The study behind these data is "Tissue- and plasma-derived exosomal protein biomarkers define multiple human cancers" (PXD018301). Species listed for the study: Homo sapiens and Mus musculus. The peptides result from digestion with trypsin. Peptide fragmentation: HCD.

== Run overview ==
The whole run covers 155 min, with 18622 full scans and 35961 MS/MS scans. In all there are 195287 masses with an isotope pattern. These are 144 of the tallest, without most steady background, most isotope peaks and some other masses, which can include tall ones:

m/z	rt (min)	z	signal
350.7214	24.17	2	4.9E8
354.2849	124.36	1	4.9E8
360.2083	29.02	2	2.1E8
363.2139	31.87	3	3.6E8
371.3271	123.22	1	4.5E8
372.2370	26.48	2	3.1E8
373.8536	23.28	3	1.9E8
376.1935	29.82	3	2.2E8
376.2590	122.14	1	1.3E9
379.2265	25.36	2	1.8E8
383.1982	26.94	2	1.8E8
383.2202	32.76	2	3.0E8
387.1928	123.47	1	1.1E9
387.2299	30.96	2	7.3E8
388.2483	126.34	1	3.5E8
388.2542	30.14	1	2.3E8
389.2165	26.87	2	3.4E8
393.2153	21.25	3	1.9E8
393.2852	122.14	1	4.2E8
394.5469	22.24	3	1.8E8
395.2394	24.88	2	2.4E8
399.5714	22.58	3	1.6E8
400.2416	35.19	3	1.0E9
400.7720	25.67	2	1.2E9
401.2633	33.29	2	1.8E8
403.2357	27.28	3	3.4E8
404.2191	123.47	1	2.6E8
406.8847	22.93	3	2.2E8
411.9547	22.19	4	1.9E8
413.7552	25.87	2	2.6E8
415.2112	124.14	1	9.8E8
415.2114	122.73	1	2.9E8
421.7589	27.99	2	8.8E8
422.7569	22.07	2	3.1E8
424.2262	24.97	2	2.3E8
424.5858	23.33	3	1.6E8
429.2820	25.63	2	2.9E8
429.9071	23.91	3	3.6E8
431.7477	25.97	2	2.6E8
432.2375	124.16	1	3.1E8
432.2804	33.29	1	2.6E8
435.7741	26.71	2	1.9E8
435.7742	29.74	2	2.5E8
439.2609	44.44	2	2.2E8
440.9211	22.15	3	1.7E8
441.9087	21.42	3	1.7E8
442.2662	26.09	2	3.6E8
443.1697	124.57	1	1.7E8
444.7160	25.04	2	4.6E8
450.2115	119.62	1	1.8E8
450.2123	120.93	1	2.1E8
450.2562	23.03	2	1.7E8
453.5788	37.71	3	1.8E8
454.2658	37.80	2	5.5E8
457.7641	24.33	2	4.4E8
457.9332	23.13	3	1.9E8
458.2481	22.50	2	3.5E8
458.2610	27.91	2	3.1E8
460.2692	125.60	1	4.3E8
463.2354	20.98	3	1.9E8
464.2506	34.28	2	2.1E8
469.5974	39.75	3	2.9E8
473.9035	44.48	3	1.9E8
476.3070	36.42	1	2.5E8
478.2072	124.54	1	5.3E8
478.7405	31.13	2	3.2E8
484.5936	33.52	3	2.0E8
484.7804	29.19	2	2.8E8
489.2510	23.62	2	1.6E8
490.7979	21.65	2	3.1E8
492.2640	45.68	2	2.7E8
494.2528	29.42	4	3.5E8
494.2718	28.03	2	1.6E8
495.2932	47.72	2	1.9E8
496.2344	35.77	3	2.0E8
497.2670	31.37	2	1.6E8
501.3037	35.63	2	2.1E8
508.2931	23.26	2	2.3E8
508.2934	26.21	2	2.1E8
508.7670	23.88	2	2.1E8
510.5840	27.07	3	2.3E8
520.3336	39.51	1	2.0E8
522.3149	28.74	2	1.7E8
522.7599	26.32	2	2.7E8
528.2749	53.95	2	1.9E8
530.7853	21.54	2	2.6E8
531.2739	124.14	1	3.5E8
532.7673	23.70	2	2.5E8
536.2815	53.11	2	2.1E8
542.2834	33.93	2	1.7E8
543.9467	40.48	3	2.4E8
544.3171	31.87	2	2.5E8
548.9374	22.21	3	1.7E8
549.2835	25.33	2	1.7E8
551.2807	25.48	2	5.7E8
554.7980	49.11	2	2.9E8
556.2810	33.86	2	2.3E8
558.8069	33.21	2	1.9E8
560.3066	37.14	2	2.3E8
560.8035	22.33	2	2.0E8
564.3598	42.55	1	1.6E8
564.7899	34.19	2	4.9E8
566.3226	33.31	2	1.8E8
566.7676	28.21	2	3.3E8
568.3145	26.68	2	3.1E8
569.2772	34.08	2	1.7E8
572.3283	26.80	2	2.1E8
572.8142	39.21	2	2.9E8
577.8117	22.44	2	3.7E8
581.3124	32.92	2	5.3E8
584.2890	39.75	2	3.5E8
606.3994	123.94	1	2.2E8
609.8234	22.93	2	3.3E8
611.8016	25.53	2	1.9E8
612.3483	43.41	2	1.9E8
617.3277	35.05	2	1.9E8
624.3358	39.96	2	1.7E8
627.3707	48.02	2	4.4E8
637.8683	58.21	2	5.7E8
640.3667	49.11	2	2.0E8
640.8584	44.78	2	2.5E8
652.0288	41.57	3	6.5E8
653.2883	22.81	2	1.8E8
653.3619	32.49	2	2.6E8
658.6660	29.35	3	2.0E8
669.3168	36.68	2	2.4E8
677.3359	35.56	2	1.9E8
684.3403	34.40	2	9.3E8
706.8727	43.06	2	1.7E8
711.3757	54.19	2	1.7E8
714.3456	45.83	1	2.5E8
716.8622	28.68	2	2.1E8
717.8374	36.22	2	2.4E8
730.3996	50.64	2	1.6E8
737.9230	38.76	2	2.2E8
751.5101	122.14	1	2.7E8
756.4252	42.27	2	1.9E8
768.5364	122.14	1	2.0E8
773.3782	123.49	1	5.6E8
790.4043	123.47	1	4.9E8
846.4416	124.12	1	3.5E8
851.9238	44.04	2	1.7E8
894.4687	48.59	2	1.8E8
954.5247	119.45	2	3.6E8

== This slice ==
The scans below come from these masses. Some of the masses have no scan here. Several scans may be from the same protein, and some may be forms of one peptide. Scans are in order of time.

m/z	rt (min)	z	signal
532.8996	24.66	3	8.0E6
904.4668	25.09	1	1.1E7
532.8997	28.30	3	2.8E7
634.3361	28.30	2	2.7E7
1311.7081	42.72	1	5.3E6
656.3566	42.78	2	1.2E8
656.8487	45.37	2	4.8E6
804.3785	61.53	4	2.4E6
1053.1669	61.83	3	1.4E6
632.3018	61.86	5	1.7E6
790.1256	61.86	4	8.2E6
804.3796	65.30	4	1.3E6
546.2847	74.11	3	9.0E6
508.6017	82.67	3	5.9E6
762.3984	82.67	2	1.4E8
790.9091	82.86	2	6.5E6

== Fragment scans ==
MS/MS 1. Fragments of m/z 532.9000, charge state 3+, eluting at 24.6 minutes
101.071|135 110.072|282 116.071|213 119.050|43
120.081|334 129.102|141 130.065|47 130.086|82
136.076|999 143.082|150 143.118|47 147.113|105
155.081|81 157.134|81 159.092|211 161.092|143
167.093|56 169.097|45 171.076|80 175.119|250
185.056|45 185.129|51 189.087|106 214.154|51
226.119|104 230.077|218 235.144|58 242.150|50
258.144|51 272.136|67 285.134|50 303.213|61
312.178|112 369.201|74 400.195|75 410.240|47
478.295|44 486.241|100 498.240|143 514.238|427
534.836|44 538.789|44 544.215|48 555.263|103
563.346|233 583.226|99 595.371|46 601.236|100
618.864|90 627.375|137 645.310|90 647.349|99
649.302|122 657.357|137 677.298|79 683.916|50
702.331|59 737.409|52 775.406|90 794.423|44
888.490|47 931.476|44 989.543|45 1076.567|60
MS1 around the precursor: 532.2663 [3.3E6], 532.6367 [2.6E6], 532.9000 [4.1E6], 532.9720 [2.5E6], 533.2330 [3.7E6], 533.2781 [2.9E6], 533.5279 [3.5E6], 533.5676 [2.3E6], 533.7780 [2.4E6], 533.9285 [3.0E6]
First choice: HFD[Carbamidomethyl]GSYSTFGEHR
Estimated probability: 30%
Runners-up: HFDGSYSTFGEH[Carbamidomethyl]R (confidence 20%); HFDGSYSTFGE[Carbamidomethyl]HR (confidence 10%); [Carbamidomethyl]-HFDGSYSTFGEHR (confidence 10%)
Protein: Alpha-2-macroglobulin (A2M, Q7SIH1, Bos taurus), a common contaminant, if the peptide is right
Fragment assignments, taking the likeliest candidate:
136.076,Imm-Y
120.081,Imm-F
110.072,Imm-H
175.119,y1+
498.240,y4+
312.178,y2+
601.236,b5+
583.226,b5-H2O+
645.310,y5+
285.134,b2+

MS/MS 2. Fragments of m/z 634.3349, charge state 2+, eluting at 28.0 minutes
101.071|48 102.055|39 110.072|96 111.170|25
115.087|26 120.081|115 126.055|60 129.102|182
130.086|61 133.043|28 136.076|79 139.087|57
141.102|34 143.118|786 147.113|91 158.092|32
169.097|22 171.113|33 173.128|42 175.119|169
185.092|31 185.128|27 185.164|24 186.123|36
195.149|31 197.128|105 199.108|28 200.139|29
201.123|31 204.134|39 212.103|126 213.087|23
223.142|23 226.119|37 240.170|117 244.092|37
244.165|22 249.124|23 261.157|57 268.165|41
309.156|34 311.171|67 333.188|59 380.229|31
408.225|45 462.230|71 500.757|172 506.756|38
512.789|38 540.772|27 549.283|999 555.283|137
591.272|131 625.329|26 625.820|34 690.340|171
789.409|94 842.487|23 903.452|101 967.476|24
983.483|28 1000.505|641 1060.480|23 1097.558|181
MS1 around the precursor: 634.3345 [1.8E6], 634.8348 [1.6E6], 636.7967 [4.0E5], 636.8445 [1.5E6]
First choice: [Carbamidomethyl]-LPPNVVEESAR
Estimated probability: 85%
Protein: Alpha-2-macroglobulin (A2M, Q7SIH1, Bos taurus), a common contaminant
Fragment assignments:
549.283,y10++
143.118,a1+
1000.505,y9+
1097.558,y10+
500.757,y9++
690.340,y6+
175.119,y1+
591.272,y5+
212.103,internal PN
240.170,a2+
903.452,y8+
789.409,y7+
462.230,y4+
311.171,internal PNV
333.188,y3+
408.225,internal PPNV
268.165,b2+
102.055,Imm-E
309.156,internal PPN
625.820,precursor-NH3++
171.113,b1+
158.092,y1-NH3+
983.483,y9-NH3+
540.772,y10-NH3++
625.329,precursor-H2O++

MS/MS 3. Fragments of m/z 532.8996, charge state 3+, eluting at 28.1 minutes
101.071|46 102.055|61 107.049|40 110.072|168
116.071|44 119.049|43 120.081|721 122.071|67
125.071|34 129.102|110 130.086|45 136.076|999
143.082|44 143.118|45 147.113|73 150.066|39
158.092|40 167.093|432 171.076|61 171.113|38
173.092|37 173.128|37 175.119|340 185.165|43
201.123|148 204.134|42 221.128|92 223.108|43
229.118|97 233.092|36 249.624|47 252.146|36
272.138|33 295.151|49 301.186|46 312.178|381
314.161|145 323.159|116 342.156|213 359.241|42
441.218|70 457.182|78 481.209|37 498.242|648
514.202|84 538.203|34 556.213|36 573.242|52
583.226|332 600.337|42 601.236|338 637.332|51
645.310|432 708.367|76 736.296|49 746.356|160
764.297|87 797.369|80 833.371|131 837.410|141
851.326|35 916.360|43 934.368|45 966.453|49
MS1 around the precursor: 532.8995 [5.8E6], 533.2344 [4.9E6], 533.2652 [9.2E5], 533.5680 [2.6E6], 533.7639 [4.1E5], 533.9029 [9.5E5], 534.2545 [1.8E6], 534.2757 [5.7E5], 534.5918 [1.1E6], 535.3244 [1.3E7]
First choice: [Carbamidomethyl]-HFDGSYSTFGEHR
Estimated probability: 40%
Runners-up: H[Carbamidomethyl]FDGSYSTFGEHR (confidence 30%)
Protein: Alpha-2-macroglobulin (A2M, Q7SIH1, Bos taurus), a common contaminant, if the peptide is right
Fragment assignments, taking the likeliest candidate:
136.076,Imm-Y
120.081,Imm-F
498.242,y4+
167.093,a1+
645.310,y5+
312.178,y2+
175.119,y1+
601.236,b5+
583.226,b5-H2O+
342.156,b2+
110.072,Imm-H
746.356,y6+
314.161,a2+
323.159,y5++
764.297,b6+
514.202,b4+
457.182,b3+
441.218,y3+
102.055,Imm-E
573.242,a5+
295.151,y2-NH3+
249.624,y4++
934.368,b8-H2O+
158.092,y1-NH3+
851.326,b7+

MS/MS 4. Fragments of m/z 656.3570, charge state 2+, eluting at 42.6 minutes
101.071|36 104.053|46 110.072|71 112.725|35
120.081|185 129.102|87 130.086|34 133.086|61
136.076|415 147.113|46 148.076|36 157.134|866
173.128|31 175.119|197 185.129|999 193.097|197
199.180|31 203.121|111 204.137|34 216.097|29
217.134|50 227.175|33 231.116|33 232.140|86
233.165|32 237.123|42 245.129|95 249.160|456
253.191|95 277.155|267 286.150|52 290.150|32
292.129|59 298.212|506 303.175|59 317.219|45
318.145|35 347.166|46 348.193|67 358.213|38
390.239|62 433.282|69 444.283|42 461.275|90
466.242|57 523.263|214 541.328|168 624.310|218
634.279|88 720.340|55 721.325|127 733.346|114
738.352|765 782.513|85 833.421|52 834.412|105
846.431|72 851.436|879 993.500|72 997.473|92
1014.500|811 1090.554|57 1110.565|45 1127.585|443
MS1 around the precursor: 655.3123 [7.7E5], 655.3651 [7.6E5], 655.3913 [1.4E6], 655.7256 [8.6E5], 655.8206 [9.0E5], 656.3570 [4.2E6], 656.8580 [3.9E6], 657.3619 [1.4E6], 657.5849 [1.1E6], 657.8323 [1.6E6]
First choice: AILYLNTGYQR
Estimated probability: 99%
Protein: Alpha-2-macroglobulin (A2M, Q7SIH1, Bos taurus), a common contaminant
Fragment assignments:
185.129,b2+
851.436,y7+
157.134,a2+
1014.500,y8+
738.352,y6+
298.212,b3+
249.160,internal LY-CO
1127.585,y9+
136.076,Imm-Y
277.155,internal LY
624.310,y5+
523.263,y4+
175.119,y1+
721.325,y6-NH3+
834.412,y7-NH3+
997.473,y8-NH3+
461.275,b4+
433.282,a4+
390.239,internal ILY
292.129,internal YQ
303.175,y2+
466.242,y3+
720.340,y6-H2O+
286.150,y2-NH3+
833.421,y7-H2O+
1110.565,y9-NH3+
101.071,Imm-Q
227.175,internal IL
199.180,internal IL-CO
216.097,internal NT

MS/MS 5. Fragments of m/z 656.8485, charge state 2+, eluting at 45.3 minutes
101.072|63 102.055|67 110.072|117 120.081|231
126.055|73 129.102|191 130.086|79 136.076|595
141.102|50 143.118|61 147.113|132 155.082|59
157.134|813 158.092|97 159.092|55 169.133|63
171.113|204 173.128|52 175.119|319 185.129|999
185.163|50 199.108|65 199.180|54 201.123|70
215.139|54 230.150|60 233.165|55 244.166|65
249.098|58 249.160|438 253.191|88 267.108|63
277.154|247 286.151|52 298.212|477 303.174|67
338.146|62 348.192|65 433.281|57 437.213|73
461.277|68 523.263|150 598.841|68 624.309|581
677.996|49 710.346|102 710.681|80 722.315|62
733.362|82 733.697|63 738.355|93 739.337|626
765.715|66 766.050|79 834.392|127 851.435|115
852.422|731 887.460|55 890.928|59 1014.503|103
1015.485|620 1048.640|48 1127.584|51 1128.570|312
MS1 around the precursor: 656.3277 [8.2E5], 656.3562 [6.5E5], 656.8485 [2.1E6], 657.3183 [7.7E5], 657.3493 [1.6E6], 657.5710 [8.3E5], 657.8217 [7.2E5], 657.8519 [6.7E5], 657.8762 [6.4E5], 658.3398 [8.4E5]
Relative to scan 4, the neutral mass is about 0.98 Da heavier. Recurring here: scan 4's b2+, b3+, b4+, y1+, y2+, y4+ and y5+. Moved by the same mass: that scan's y6+ to 739.337, y7+ to 852.422, y8+ to 1015.485, y9+ to 1128.570.
First choice: AILYLN[Deamidated]TGYQR
Estimated probability: 99%
Protein: Alpha-2-macroglobulin (A2M, Q7SIH1, Bos taurus), a common contaminant
Fragment assignments:
185.129,b2+
157.134,a2+
852.422,y7+
739.337,y6+
1015.485,y8+
136.076,Imm-Y
624.309,y5+
298.212,b3+
249.160,internal LY-CO
175.119,y1+
1128.570,y9+
277.154,internal LY
523.263,y4+
158.092,y1-NH3+
461.277,b4+
303.174,y2+
101.072,Imm-Q
722.315,y6-NH3+
433.281,a4+
286.151,y2-NH3+

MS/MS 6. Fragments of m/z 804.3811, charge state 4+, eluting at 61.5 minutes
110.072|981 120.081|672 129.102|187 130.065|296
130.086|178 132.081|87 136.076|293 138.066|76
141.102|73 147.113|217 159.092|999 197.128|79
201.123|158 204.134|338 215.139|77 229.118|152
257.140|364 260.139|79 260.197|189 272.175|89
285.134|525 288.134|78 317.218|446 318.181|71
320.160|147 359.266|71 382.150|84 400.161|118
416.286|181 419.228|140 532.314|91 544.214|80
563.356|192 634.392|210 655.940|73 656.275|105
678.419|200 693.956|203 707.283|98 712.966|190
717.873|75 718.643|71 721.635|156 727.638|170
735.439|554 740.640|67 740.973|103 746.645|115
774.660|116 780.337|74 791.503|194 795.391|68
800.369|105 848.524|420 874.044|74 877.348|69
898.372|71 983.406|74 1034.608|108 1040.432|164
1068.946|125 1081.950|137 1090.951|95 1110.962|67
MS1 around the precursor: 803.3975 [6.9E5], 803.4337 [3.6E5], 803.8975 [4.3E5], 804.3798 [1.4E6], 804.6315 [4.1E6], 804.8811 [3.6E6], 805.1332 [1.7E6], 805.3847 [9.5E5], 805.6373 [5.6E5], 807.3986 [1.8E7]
First choice: none found

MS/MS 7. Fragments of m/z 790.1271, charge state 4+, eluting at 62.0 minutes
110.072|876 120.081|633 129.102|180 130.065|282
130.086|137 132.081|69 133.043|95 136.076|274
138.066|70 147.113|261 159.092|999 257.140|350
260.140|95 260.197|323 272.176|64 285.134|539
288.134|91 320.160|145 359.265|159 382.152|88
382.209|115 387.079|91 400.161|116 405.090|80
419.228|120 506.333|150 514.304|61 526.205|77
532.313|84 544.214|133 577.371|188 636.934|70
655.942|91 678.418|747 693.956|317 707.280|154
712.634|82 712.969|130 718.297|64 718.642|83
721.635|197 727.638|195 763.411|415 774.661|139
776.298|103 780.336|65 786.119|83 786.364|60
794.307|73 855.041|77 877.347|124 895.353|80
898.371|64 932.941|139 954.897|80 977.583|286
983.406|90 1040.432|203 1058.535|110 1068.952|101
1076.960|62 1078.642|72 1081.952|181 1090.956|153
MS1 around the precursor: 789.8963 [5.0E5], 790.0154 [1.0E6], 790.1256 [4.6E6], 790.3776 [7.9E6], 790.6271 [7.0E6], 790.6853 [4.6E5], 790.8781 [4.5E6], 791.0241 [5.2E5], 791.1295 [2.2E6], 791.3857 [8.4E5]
First choice: HFDGSYSTFGEHRGNSEGNTWLTAFVLK
Estimated probability: 99%
Protein: Alpha-2-macroglobulin (A2M, Q7SIH1, Bos taurus), a common contaminant
Fragment assignments:
159.092,Imm-W
110.072,Imm-H
678.418,y6+
120.081,Imm-F
285.134,b2+
257.140,a2+
260.197,y2+
693.956,b19+++
977.583,y8+
136.076,Imm-Y
147.113,y1+
1040.432,b19++
727.638,b20+++
577.371,y5+
1081.952,b20-H2O++
129.102,y1-H2O+
359.265,y3+
707.280,b6+
1090.956,b20++
506.333,y4+
320.160,internal TAF
130.086,y1-NH3+
544.214,b5+
877.347,b8-H2O+
419.228,internal TAFV
400.161,b3+
1058.535,y19++
776.298,b7-H2O+
260.140,internal TW-CO
655.942,b18+++
288.134,internal TW
983.406,b18++
382.152,b3-H2O+
895.353,b8+
954.897,b17++
526.205,b5-H2O+
794.307,b7+
636.934,b17+++

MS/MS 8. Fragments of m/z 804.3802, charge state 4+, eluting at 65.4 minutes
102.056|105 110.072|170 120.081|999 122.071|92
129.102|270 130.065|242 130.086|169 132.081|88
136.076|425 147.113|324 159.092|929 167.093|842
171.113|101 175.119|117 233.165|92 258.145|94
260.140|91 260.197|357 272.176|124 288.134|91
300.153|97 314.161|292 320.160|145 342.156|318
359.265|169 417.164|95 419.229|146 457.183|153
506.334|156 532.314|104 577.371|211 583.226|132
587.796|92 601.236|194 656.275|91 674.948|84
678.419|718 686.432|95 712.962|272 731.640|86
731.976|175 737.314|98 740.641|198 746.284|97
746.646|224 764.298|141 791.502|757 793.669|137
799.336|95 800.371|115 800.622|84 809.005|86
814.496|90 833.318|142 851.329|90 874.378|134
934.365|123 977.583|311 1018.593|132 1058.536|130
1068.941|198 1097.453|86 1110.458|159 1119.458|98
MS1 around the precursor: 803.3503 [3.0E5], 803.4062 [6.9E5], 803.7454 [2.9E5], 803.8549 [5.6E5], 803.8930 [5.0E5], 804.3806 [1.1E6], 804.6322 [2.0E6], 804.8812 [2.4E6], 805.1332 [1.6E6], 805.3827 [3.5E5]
Compared with scan 7, the neutral mass is about 57.01 Da heavier. Shared peaks include that scan's y1+, y2+, y3+, y4+, y5+, y6+, y8+ and y19++. Moved by the same mass: scan 7's b2+ to 342.156, b3+ to 457.183, b5+ to 601.236, b6+ to 764.298, b7+ to 851.329.
First choice: [Carbamidomethyl]-HFDGSYSTFGEHRGNSEGNTWLTAFVLK
Estimated probability: 55%
Runners-up: H[Carbamidomethyl]FDGSYSTFGEHRGNSEGNTWLTAFVLK (confidence 20%)
Protein: Alpha-2-macroglobulin (A2M, Q7SIH1, Bos taurus), a common contaminant, if the peptide is right
Fragment assignments, taking the likeliest candidate:
120.081,Imm-F
159.092,Imm-W
167.093,a1+
791.502,y7+
678.419,y6+
136.076,Imm-Y
260.197,y2+
147.113,y1+
342.156,b2+
977.583,y8+
314.161,a2+
712.962,b19+++
129.102,y1-H2O+
746.646,b20+++
577.371,y5+
1068.941,b19++
601.236,b5+
110.072,Imm-H
130.086,y1-NH3+
359.265,y3+
1110.458,b20-H2O++
506.334,y4+
457.183,b3+
419.229,internal TAFV
320.160,internal TAF
833.318,b7-H2O+
764.298,b6+
583.226,b5-H2O+
1058.536,y19++
934.365,b8-H2O+
102.056,Imm-E
1119.458,b20++
746.284,b6-H2O+
417.164,b7-H2O++
288.134,internal TW
260.140,internal TW-CO
851.329,b7+
674.948,b18+++

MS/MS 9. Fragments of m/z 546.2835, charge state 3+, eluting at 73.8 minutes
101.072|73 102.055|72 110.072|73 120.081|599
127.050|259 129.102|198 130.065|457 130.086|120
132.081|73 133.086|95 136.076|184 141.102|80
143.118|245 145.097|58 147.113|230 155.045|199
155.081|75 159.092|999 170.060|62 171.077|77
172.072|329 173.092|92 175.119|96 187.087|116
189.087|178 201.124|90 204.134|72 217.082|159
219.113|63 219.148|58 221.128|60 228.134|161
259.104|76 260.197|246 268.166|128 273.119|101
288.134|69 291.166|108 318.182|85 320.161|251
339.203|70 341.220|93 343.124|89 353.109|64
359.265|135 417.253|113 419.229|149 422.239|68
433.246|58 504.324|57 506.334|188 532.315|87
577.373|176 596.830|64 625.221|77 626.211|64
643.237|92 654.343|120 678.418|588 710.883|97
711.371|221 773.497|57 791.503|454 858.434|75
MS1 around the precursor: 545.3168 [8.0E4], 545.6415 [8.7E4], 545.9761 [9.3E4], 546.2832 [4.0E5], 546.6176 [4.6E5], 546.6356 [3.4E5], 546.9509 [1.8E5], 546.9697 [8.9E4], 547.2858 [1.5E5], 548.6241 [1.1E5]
Relative to scan 7, this peptide measures about 1520.65 Da lighter. Shared peaks include that scan's y1+, y2+, y3+, y4+, y5+ and y6+.
First choice: GNSEGNTWLTAFVLK
Estimated probability: 99%
Protein: Alpha-2-macroglobulin (A2M, Q7SIH1, Bos taurus), a common contaminant
Fragment assignments:
159.092,Imm-W
120.081,Imm-F
678.418,y6+
791.503,y7+
172.072,b2+
320.161,internal TAF
260.197,y2+
147.113,y1+
155.045,b2-NH3+
129.102,y1-H2O+
506.334,y4+
189.087,internal SE-CO
577.373,y5+
217.082,internal SE
419.229,internal TAFV
359.265,y3+
130.086,y1-NH3+
273.119,internal GNT
173.092,internal TA
643.237,b7-NH3+
318.182,internal AFV
259.104,b3+
155.081,internal TA-H2O
102.055,Imm-E
288.134,internal TW
219.113,internal AF
145.097,internal TA-CO
433.246,internal LTAF
773.497,y7-H2O+

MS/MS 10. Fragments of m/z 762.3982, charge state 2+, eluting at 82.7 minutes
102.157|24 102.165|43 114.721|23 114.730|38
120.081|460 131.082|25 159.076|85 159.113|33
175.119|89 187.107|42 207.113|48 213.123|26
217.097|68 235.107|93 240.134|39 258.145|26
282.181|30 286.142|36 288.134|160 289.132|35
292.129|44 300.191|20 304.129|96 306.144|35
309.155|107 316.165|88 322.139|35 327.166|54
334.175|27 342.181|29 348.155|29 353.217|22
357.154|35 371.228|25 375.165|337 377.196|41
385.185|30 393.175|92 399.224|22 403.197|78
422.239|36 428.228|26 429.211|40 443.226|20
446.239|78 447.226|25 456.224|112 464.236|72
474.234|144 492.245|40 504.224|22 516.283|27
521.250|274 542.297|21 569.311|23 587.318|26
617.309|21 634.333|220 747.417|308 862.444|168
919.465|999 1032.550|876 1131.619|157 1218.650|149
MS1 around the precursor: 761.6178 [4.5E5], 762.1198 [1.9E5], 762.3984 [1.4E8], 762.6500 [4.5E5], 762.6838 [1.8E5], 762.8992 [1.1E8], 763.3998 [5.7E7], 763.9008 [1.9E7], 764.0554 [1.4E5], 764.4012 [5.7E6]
First choice: ASFSVLGDILGSAMR
Estimated probability: 99%
Protein: Alpha-2-macroglobulin (A2M, Q7SIH1, Bos taurus), a common contaminant
Fragment assignments:
919.465,y9+
1032.550,y10+
120.081,Imm-F
375.165,b4-H2O+
747.417,y7+
521.250,y5+
634.333,y6+
862.444,y8+
288.134,b3-H2O+
1131.619,y11+
474.234,b5-H2O+
304.129,internal SFS-H2O
235.107,internal SF
393.175,b4+
175.119,y1+
316.165,internal FSV-H2O
159.076,b2+
217.097,internal SF-H2O
207.113,internal SF-CO
187.107,internal SV
377.196,y3+
492.245,b5+
240.134,internal LGS-H2O
286.142,internal LGD
322.139,internal SFS
289.132,y2-NH3+
306.144,b3+
159.113,internal SV-CO
282.181,internal SVL-H2O
334.175,internal FSV
258.145,internal LGS
587.318,b6-H2O+
371.228,internal ILGS
131.082,a2+
399.224,internal LGDI
504.224,y5-NH3+
617.309,y6-NH3+
300.191,internal SVL

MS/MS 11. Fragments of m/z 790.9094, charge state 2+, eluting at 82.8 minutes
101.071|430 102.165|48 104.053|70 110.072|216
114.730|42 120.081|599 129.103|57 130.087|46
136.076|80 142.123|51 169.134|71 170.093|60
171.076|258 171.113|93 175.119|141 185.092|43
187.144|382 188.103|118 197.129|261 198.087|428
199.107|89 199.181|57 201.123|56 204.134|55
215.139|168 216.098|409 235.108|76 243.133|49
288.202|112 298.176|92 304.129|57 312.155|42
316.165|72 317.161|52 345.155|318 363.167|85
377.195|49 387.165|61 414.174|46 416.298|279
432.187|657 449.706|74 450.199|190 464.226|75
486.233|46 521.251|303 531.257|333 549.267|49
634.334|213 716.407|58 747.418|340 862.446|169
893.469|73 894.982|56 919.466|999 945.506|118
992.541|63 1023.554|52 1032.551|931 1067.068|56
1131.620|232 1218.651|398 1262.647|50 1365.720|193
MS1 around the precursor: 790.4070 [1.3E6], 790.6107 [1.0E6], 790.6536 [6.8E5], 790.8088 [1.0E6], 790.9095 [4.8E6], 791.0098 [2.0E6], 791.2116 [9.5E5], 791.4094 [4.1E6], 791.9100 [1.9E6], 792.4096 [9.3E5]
Compared with scan 10, the neutral mass is about 57.02 Da heavier. The peaks in common include scan 10's y3+, y5+, y6+, y7+, y8+, y9+, y10+ and y11+. Shifted by that mass: scan 10's b2+ to 216.098, b3+ to 363.167, b4+ to 450.199, b5+ to 549.267.
First choice: [Carbamidomethyl]-ASFSVLGDILGSAMR
Estimated probability: 70%
Protein: Alpha-2-macroglobulin (A2M, Q7SIH1, Bos taurus), a common contaminant, if the peptide is right
Fragment assignments:
919.466,y9+
1032.551,y10+
432.187,b4-H2O+
120.081,Imm-F
101.071,a1+
198.087,b2-H2O+
216.098,b2+
1218.651,y12+
747.418,y7+
531.257,b5-H2O+
345.155,b3-H2O+
521.251,y5+
1131.620,y11+
634.334,y6+
1365.720,y13+
450.199,b4+
862.446,y8+
175.119,y1+
188.103,a2+
171.113,internal LG
363.167,b3+
235.108,internal SF
464.226,y4+
104.053,Imm-M
377.195,y3+
549.267,b5+

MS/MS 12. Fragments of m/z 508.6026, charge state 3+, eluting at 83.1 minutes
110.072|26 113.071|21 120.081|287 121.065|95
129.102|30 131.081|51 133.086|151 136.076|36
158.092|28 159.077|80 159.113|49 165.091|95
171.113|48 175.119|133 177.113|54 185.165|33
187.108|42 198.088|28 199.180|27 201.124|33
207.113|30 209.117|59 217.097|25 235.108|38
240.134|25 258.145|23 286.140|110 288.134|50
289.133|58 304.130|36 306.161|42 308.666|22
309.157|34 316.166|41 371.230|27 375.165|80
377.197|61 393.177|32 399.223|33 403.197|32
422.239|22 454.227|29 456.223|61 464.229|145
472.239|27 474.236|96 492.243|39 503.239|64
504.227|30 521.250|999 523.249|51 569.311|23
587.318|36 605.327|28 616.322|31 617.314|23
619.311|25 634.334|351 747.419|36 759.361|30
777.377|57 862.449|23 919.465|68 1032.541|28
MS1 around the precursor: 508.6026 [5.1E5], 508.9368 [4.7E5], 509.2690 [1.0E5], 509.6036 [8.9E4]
The same neutral mass as scan 10, at another charge and at about the same time. The peaks in common include that scan's y1+, y3+, y5+, y6+, y7+, y8+, y9+ and y10+.
First choice: ASFSVLGDILGSAMR
Estimated probability: 99%
Protein: Alpha-2-macroglobulin (A2M, Q7SIH1, Bos taurus), a common contaminant
Fragment assignments:
521.250,y5+
634.334,y6+
120.081,Imm-F
464.229,y4+
175.119,y1+
286.140,internal LGD
474.236,b5-H2O+
375.165,b4-H2O+
159.077,b2+
919.465,y9+
503.239,y5-H2O+
377.197,y3+
289.133,y2-NH3+
777.377,b8+
131.081,a2+
288.134,b3-H2O+
159.113,internal SV-CO
171.113,internal LG
306.161,y2+
187.108,internal SV
492.243,b5+
235.108,internal SF
747.419,y7+
587.318,b6-H2O+
309.157,y6-NH3++
399.223,internal LGDI
393.177,b4+
616.322,y6-H2O+
759.361,b8-H2O+
504.227,y5-NH3+
207.113,internal SF-CO
605.327,b6+
158.092,y1-NH3+
1032.541,y10+
371.230,internal ILGS
240.134,internal LGS-H2O
217.097,internal SF-H2O
617.314,y6-NH3+
258.145,internal LGS
862.449,y8+
308.666,y6-H2O++

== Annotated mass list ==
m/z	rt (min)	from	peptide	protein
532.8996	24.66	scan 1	HFD[Carbamidomethyl]GSYSTFGEHR (only a guess)	A2M of Bos taurus, a contaminant, if the peptide is right
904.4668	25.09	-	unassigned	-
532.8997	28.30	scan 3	[Carbamidomethyl]-HFDGSYSTFGEHR (only a guess)	A2M of Bos taurus, a contaminant, if the peptide is right
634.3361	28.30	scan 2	[Carbamidomethyl]-LPPNVVEESAR	A2M of Bos taurus, a contaminant
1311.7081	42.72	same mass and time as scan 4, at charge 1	AILYLNTGYQR	A2M of Bos taurus, a contaminant
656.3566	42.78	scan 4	AILYLNTGYQR	A2M of Bos taurus, a contaminant
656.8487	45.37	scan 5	AILYLN[Deamidated]TGYQR	A2M of Bos taurus, a contaminant
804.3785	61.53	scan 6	unassigned	-
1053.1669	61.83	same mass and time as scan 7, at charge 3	HFDGSYSTFGEHRGNSEGNTWLTAFVLK	A2M of Bos taurus, a contaminant
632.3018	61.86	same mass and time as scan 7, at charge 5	HFDGSYSTFGEHRGNSEGNTWLTAFVLK	A2M of Bos taurus, a contaminant
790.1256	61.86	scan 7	HFDGSYSTFGEHRGNSEGNTWLTAFVLK	A2M of Bos taurus, a contaminant
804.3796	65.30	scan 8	[Carbamidomethyl]-HFDGSYSTFGEHRGNSEGNTWLTAFVLK (uncertain)	A2M of Bos taurus, a contaminant, if the peptide is right
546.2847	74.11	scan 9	GNSEGNTWLTAFVLK	A2M of Bos taurus, a contaminant
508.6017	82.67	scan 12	ASFSVLGDILGSAMR	A2M of Bos taurus, a contaminant
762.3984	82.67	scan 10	ASFSVLGDILGSAMR	A2M of Bos taurus, a contaminant
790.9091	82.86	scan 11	[Carbamidomethyl]-ASFSVLGDILGSAMR (uncertain)	A2M of Bos taurus, a contaminant, if the peptide is right

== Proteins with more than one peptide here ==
- Scans 2, 4, 5, 7, 9, 10 and 12: 5 peptides of Alpha-2-macroglobulin (A2M, Q7SIH1, Bos taurus), a common contaminant. These scans cover residues 972-997, 1041-1051 and 1057-1084 of its 1510 residues. Scans 1, 3, 8 and 11 may belong here too.